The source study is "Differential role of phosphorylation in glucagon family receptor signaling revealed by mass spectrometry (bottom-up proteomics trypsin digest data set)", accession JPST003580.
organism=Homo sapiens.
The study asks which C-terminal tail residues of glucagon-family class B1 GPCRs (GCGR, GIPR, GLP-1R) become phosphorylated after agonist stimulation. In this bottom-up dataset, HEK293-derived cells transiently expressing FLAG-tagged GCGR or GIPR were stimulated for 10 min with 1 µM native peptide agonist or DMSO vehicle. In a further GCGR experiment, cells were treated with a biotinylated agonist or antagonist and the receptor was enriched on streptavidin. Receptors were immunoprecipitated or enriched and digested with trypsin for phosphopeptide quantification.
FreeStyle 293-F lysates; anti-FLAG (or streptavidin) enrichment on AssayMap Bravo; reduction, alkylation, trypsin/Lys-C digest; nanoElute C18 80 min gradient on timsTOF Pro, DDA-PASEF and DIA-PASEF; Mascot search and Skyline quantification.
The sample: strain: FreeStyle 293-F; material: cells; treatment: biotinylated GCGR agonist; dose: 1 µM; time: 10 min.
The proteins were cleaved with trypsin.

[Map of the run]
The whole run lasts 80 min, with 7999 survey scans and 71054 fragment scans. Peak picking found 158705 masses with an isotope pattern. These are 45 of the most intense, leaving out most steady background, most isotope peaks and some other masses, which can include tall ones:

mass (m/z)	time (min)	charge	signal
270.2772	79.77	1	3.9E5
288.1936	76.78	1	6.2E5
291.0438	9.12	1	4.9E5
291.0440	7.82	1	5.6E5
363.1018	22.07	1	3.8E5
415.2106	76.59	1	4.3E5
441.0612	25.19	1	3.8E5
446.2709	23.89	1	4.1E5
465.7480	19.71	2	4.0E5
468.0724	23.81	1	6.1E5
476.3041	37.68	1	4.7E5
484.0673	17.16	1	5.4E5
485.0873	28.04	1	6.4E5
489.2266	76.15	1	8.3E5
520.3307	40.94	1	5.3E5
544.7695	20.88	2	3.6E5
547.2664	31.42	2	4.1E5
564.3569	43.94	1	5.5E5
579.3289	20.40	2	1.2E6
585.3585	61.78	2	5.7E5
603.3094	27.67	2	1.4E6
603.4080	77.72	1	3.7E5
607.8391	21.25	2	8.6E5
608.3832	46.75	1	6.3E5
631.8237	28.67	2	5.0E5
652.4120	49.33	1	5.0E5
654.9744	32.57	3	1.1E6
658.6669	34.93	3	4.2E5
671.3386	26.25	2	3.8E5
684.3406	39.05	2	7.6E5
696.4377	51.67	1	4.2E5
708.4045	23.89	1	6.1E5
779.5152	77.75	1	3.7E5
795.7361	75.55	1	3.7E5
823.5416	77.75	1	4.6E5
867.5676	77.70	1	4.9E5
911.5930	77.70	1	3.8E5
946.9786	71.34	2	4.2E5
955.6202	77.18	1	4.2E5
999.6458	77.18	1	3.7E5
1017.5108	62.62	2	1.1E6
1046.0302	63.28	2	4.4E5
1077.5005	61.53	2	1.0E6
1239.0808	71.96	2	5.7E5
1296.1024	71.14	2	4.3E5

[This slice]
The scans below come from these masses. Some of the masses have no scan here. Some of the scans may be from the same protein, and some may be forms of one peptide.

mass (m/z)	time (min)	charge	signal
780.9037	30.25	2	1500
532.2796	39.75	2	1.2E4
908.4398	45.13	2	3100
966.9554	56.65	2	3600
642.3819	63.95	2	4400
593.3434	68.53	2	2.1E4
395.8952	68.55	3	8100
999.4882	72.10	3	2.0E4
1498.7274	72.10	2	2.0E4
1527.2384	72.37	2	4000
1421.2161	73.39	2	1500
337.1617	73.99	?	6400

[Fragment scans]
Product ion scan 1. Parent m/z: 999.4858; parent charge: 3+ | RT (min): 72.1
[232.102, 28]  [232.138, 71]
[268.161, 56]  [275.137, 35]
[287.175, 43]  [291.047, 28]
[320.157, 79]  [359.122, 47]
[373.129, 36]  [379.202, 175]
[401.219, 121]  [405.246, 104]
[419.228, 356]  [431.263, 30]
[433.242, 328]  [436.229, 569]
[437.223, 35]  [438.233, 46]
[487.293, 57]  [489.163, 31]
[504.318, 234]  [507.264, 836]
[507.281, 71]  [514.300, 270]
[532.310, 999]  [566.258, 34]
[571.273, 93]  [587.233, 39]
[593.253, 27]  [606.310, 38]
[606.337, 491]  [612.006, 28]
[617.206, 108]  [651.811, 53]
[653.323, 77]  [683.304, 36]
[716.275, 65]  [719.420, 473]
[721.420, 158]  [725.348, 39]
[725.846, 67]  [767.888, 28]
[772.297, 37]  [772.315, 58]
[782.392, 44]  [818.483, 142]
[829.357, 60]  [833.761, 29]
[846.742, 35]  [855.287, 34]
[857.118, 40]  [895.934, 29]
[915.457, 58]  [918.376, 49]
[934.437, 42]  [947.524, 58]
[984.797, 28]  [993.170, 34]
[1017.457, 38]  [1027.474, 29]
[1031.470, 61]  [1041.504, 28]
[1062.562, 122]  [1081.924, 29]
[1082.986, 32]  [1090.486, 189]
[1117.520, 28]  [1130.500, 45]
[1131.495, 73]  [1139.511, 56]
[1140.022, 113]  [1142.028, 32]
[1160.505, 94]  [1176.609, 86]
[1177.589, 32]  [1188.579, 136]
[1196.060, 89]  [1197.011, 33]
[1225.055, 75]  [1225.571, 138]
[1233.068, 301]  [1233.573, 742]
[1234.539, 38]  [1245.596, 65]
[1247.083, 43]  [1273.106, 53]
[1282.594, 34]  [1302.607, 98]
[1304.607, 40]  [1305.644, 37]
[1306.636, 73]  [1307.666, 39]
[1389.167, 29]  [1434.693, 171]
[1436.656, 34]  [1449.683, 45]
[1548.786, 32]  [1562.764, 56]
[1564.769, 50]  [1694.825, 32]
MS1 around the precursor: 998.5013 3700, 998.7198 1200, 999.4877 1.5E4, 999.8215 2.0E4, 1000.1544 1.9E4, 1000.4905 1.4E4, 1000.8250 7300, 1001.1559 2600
Leading candidate: ITAFVPNDGC(cam)LNFIEENDEVLVAGFGR
Confidence: almost certain, 99%
Alternatives: none close
Fragment annotation:
232.138  y2
268.161  b3-H2O
320.157  TAF internal
379.202  y3
405.246  a4
419.228  TAFV internal
433.242  b4
436.229  y4
504.318  a5
507.264  y5
514.300  b5-H2O
532.310  b5
606.337  y6
653.323  y12²⁺
719.420  y7
818.483  y8
895.934  y16-H2O²⁺
915.457  b9
947.524  y9
1041.504  y18²⁺
1062.562  y10
1176.609  y11
1188.579  b11
1233.068  y22²⁺
1233.573  y22²⁺+i
1282.594  y23²⁺
1302.607  b12
1305.644  y12
1434.693  y13
1449.683  b13
1562.764  b14
1694.825  y15

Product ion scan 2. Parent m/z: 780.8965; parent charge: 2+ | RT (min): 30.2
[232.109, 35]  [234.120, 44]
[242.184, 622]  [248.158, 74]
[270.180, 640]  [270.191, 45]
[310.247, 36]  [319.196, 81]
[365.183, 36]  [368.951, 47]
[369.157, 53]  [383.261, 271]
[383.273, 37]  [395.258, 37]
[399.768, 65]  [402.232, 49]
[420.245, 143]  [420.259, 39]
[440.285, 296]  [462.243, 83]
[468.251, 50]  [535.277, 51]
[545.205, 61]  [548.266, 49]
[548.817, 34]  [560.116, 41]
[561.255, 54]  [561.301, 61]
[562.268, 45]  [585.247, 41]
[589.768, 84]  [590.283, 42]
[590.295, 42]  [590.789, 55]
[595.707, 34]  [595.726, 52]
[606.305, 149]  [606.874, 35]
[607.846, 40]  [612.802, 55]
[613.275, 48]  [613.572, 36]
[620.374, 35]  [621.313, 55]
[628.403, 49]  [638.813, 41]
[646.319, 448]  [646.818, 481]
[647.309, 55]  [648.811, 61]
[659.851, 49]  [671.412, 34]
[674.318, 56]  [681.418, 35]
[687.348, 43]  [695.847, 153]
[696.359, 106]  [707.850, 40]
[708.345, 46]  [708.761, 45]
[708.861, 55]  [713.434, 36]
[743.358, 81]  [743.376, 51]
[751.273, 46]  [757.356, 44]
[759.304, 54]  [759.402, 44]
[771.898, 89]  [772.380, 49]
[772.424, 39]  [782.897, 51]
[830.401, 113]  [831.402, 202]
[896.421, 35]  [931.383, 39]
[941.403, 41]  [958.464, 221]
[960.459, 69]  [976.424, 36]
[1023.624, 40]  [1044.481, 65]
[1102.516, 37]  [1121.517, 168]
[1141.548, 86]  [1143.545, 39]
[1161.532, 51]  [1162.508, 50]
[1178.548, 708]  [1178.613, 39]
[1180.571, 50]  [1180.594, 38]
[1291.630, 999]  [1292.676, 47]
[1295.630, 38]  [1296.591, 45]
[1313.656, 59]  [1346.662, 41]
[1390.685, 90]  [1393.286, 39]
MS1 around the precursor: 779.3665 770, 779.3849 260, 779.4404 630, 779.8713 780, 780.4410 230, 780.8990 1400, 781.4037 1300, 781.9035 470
Leading candidate: (cam)-IVIGYQSHADTATK
Confidence: highly likely, 85%
Alternatives: none close
Fragment annotation:
242.184  a2
248.158  y2
270.180  b2
319.196  y3
383.261  b3
402.232  y4-H2O
420.245  y4
440.285  b4
535.277  y5
561.255  y10²⁺
589.768  y11²⁺
606.305  y6
612.802  b11-H2O²⁺
646.319  y12²⁺
646.818  y12²⁺+i
648.811  b12-NH3²⁺
687.348  y13-NH3²⁺
695.847  y13²⁺
707.850  b13²⁺
708.345  b13²⁺+i
743.376  y7
771.898  p-H2O²⁺
772.380  p-NH3²⁺
830.401  y8
958.464  y9
1121.517  y10
1141.548  b10
1161.532  y11-NH3
1178.548  y11
1291.630  y12
1295.630  b12-H2O
1313.656  b12
1390.685  y13

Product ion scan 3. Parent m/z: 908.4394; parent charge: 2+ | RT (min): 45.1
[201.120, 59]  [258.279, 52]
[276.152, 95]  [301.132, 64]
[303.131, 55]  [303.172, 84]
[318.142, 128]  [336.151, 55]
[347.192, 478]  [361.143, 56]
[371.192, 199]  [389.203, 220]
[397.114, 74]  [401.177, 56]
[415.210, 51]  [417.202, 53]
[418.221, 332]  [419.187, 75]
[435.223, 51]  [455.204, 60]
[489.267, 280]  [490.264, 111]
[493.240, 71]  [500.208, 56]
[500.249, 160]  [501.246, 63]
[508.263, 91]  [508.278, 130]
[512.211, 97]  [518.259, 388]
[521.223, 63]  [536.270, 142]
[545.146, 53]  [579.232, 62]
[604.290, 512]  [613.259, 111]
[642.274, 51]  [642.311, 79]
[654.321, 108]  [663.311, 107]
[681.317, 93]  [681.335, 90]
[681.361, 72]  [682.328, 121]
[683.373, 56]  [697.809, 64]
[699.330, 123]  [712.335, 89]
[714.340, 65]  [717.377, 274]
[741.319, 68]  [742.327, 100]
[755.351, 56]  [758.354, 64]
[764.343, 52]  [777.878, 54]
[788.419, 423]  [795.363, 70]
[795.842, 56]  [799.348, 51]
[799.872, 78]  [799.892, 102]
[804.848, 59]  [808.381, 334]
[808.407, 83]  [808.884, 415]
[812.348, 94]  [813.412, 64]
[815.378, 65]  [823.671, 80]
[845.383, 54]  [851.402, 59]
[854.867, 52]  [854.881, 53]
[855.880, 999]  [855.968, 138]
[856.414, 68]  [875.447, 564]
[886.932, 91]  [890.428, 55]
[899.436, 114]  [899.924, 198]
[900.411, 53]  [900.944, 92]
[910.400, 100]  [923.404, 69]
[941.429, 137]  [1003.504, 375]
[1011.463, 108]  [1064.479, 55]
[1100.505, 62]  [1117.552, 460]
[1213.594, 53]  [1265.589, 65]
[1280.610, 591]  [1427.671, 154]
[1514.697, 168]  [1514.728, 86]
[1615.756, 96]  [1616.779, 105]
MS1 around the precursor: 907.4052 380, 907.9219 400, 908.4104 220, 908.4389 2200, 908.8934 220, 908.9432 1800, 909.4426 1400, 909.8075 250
Leading candidate: TVTSFYNQSAIDAAAEK
Confidence: almost certain, 99%
Alternatives: none close
Fragment annotation:
201.120  b2
276.152  y2
347.192  y3
371.192  b4-H2O
389.203  b4
401.177  NQSA internal
418.221  y4
435.223  VTSF internal
489.267  y5
508.278  a5
512.211  SFYN internal
518.259  b5-H2O
536.270  b5
604.290  y6
681.317  b6-H2O
699.330  b6
714.340  y13²⁺
717.377  y7
788.419  y8
795.363  b7-H2O
799.872  y15-NH3²⁺
808.381  y15²⁺
808.884  y15²⁺+i
875.447  y9
899.436  p-H2O²⁺
899.924  p-NH3²⁺
941.429  b8
1003.504  y10
1100.505  y11-NH3
1117.552  y11
1280.610  y12
1427.671  y13
1514.697  y14
1615.756  y15

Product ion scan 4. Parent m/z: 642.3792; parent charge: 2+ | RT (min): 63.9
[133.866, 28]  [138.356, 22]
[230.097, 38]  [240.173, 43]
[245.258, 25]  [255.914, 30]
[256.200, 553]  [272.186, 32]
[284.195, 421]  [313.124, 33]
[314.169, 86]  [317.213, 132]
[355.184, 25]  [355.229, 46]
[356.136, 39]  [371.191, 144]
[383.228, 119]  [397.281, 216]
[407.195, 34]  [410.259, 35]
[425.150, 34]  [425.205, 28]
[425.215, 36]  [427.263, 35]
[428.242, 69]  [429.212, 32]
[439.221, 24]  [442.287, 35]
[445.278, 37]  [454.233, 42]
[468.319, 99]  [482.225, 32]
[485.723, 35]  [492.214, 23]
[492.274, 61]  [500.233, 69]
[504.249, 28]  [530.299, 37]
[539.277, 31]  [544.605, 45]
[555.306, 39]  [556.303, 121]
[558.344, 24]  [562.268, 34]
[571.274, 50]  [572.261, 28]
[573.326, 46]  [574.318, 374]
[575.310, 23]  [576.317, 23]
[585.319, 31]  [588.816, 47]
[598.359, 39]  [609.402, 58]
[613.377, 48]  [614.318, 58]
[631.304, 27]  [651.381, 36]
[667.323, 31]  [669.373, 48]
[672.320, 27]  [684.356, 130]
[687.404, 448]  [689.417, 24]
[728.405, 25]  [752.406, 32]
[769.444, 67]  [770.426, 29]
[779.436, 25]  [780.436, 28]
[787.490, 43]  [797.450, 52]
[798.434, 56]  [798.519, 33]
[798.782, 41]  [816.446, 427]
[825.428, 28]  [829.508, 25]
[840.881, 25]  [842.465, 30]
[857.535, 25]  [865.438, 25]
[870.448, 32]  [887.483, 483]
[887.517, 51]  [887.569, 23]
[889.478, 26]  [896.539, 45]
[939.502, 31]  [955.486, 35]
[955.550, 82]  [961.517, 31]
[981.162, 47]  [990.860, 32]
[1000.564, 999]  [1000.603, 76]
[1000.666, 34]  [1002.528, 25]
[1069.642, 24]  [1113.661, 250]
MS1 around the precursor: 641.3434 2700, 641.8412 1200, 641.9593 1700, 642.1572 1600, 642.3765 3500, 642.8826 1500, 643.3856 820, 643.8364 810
Leading candidate: (cam)-IALLEEARRR
Confidence: highly likely, 85%
Alternatives: none close
Fragment annotation:
355.229  b3
468.319  b4
687.404  y5
769.444  a7
779.436  b7-H2O
797.450  b7
798.434  y6-H2O
816.446  y6
1113.661  y9

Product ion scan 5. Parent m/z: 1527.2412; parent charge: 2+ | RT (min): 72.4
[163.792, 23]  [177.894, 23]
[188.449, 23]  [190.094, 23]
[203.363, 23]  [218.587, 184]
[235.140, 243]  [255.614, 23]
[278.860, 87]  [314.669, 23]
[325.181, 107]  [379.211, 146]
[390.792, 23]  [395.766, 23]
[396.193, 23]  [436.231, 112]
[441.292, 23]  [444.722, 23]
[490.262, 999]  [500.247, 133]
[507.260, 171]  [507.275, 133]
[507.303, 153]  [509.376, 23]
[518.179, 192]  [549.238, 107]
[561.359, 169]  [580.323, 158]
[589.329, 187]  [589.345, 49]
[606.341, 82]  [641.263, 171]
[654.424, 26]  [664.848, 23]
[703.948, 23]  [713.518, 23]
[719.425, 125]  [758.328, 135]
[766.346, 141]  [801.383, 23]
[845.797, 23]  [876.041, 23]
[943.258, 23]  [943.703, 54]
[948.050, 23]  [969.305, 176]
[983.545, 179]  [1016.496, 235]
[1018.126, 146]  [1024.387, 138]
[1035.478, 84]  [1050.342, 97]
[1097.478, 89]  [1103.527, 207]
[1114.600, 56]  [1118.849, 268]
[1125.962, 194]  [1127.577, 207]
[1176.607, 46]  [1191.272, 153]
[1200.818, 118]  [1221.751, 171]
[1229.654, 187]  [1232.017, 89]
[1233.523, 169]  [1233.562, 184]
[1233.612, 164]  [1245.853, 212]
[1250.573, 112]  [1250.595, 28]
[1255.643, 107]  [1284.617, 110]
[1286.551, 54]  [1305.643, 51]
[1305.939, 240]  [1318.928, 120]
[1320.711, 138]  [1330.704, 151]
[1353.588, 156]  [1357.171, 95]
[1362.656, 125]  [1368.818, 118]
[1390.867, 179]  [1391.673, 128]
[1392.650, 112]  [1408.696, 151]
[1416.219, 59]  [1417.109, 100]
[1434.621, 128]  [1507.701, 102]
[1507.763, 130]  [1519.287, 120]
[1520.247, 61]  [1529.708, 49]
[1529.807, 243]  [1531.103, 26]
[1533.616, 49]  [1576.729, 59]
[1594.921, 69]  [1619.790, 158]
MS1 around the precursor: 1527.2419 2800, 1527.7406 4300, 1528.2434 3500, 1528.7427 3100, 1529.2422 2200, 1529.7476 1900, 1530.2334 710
Leading candidate: (cam)-ITAFVPNDGC(cam)LNFIEENDEVLVAGFGR
Confidence: about even, 40%
Alternatives: none close
Fragment annotation:
325.181  b3-H2O
379.211  y3
436.231  y4
490.262  b4
507.260  y5
589.329  b5
606.341  y6
719.425  y7
1176.607  y11
1305.643  y12
1391.673  y25²⁺
1619.790  b14

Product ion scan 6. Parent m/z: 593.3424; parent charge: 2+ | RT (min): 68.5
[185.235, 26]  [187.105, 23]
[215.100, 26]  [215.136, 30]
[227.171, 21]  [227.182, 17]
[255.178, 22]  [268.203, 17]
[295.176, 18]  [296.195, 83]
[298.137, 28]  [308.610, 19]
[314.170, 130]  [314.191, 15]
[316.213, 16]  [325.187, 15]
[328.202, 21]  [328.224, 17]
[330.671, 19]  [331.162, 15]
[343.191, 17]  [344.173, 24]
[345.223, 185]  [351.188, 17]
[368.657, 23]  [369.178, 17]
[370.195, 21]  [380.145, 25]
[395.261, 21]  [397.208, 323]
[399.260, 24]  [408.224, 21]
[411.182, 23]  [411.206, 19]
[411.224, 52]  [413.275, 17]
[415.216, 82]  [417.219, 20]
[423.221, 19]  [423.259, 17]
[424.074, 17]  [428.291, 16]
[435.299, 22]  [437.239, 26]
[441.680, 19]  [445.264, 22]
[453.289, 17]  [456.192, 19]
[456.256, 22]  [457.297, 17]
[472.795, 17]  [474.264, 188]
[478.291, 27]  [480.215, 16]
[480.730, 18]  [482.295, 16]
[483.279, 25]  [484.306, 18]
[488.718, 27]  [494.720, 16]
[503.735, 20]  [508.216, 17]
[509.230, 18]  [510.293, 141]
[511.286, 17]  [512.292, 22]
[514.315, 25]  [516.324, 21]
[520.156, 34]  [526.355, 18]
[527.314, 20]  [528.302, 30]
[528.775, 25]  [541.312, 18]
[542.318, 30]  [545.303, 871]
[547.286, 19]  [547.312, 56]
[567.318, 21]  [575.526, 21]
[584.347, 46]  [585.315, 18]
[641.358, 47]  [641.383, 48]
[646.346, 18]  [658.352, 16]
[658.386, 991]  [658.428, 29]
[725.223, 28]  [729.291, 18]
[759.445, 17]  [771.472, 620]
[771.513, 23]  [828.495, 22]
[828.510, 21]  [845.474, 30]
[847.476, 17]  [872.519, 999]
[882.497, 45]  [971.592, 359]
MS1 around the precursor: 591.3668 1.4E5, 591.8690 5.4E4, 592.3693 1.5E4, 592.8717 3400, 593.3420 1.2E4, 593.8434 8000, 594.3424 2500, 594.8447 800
Leading candidate: DVVTLLAEGLR
Confidence: almost certain, 99%
Alternatives: none close
Fragment annotation:
187.105  a2
215.100  b2
314.170  b3
328.202  y3-NH3
328.224  TLL internal
345.223  y3
397.208  b4-H2O
399.260  TLLA internal
413.275  VVTL internal
415.216  b4
456.256  y4-H2O
474.264  y4
510.293  b5-H2O
527.314  y10-NH3²⁺
528.302  b5
545.303  y5
641.358  y6-NH3
641.383  b6
658.386  y6
771.472  y7
872.519  y8
971.592  y9

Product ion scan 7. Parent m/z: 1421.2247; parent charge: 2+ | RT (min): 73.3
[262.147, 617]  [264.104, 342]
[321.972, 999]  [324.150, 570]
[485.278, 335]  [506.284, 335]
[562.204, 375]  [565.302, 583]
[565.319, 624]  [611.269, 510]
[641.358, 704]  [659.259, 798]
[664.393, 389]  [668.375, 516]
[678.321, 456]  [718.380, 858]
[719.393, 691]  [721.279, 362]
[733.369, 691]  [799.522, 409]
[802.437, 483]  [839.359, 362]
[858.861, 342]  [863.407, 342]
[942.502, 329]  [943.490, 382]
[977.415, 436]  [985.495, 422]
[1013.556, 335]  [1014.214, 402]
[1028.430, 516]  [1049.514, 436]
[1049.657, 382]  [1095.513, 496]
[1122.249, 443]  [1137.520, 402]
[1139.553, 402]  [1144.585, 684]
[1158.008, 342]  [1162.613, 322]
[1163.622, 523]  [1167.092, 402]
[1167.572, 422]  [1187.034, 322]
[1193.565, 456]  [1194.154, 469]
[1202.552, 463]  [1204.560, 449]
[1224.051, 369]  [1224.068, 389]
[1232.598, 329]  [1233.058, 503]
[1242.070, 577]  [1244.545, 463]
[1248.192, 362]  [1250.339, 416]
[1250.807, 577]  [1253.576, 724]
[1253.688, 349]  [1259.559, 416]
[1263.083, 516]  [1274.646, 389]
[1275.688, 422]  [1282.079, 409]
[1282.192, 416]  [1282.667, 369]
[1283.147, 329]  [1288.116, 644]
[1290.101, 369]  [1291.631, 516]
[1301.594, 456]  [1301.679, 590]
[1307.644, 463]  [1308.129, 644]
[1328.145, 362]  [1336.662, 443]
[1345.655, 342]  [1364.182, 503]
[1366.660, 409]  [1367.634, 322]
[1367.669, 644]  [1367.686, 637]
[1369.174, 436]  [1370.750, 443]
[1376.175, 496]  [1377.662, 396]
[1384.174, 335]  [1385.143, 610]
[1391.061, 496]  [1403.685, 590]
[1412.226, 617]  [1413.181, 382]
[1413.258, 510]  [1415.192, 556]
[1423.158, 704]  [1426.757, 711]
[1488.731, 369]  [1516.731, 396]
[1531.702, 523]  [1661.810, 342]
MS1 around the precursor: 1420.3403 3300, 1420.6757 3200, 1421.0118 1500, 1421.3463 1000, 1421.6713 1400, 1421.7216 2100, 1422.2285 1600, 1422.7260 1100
Leading candidate: VELLGETSIAEC(cam)LTYLDNGVVFVGSR
Confidence: highly likely, 90%
Alternatives: none close
Fragment annotation:
262.147  y2
565.302  y5
641.358  b6
802.437  y8-H2O
942.502  b9
1013.556  b10
1049.514  y10
1144.585  y11-H2O
1162.613  y11
1307.644  y12-H2O
1412.226  p-H2O²⁺
1426.757  y13
1516.731  b14
1661.810  b15-H2O

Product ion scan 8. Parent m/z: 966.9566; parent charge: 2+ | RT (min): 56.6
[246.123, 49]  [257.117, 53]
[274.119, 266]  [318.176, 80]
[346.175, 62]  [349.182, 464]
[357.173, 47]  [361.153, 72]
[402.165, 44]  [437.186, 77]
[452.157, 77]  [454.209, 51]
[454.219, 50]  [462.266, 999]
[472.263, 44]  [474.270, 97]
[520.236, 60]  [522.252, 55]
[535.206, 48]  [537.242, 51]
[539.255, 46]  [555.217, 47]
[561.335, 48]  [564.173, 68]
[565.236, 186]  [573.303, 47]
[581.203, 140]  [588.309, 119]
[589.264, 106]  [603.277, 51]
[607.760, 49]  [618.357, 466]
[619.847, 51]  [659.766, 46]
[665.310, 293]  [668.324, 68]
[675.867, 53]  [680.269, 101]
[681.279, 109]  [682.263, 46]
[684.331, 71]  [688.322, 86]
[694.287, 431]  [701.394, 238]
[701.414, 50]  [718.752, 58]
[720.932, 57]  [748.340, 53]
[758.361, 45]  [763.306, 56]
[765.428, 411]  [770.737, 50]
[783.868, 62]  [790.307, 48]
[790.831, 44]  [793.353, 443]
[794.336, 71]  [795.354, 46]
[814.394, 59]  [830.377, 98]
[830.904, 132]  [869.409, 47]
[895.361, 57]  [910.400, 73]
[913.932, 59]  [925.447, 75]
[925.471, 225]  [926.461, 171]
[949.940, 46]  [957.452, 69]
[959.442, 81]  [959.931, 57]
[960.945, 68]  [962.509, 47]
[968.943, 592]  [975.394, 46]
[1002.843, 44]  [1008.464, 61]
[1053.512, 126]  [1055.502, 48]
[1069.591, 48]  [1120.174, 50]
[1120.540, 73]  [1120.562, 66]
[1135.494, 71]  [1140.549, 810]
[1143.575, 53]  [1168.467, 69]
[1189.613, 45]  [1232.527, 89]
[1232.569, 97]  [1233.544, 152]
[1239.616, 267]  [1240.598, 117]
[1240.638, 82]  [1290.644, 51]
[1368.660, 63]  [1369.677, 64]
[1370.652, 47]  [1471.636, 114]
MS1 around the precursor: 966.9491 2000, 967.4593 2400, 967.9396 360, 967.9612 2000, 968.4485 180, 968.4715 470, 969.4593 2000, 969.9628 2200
Leading candidate: IC(cam)YQEVSQC(cam)FGVLSSR
Confidence: almost certain, 99%
Alternatives: none close
Fragment annotation:
246.123  a2
274.119  b2
349.182  y3
437.186  b3
452.157  C(cam)YQ internal
454.219  y8-H2O²⁺
462.266  y4
520.236  YQEV internal
561.335  y5
565.236  b4
581.203  C(cam)YQE internal
618.357  y6
694.287  b5
765.428  y7
793.353  b6
830.377  y14²⁺
910.400  y15²⁺
925.447  y8
1008.464  b8
1053.512  y9
1140.549  y10
1168.467  b9
1239.616  y11
1368.660  y12
1471.636  b12

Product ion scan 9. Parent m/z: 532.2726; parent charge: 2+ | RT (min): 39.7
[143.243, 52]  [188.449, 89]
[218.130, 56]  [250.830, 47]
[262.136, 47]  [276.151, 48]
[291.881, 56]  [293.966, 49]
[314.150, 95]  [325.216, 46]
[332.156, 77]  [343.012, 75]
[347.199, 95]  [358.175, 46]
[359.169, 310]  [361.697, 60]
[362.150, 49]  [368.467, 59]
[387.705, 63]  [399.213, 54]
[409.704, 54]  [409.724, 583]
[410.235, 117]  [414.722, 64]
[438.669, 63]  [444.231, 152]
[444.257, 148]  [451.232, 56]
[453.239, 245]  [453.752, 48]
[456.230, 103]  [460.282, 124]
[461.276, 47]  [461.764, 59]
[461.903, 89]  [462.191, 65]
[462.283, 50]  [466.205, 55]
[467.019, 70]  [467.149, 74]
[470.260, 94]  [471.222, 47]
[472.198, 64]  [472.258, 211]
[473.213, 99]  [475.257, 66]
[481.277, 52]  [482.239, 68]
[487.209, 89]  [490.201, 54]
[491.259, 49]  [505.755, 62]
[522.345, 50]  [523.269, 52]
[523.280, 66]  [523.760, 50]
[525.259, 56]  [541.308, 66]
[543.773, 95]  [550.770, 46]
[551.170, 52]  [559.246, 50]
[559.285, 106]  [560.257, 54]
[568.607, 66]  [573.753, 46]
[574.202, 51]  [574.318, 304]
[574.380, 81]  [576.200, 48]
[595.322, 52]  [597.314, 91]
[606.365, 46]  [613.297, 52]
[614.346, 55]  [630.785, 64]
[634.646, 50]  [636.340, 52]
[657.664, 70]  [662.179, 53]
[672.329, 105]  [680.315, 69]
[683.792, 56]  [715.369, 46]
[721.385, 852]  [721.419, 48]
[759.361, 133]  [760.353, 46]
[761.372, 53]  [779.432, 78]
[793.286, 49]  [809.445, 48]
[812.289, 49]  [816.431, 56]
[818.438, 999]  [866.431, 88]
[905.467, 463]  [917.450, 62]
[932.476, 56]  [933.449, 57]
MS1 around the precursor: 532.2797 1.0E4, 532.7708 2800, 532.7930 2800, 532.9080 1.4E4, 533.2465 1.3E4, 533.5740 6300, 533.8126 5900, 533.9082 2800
Leading candidate: SASPFNLAEK
Confidence: almost certain, 99%
Alternatives: none close
Fragment annotation:
276.151  y2
359.169  PFN internal
409.724  y7²⁺
444.231  y8-H2O²⁺
453.239  y8²⁺
460.282  y4
472.258  PFNL internal
523.269  p-H2O²⁺
523.760  p-NH3²⁺
574.318  y5
672.329  PFNLAE internal
721.385  y6
818.438  y7
905.467  y8

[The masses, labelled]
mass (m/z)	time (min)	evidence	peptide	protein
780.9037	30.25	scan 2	(cam)-IVIGYQSHADTATK	EIF4E
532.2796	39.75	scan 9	SASPFNLAEK	ECPAS
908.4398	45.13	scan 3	TVTSFYNQSAIDAAAEK	BCKDK
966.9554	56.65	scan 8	IC(cam)YQEVSQC(cam)FGVLSSR	DDB1
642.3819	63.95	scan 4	(cam)-IALLEEARRR	EZR
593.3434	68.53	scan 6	DVVTLLAEGLR	BCKDK
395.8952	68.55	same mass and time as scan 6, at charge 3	DVVTLLAEGLR	BCKDK
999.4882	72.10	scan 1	ITAFVPNDGC(cam)LNFIEENDEVLVAGFGR	RPS23
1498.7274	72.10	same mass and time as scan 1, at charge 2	ITAFVPNDGC(cam)LNFIEENDEVLVAGFGR	RPS23
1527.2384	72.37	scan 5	(cam)-ITAFVPNDGC(cam)LNFIEENDEVLVAGFGR (only a guess)	RPS23, if the peptide is right
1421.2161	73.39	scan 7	VELLGETSIAEC(cam)LTYLDNGVVFVGSR	DDB1
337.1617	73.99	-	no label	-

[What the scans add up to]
- Scans 3 and 6: 2 peptides of Branched-chain alpha-ketoacid dehydrogenase kinase (BCKDK, O14874). These scans cover residues 49-65 and 164-174 of its 412 residues.
- Scans 7 and 8: 2 peptides of DNA damage-binding protein 1 (DDB1, Q16531). These scans cover residues 302-327 and 724-739 of its 1140 residues.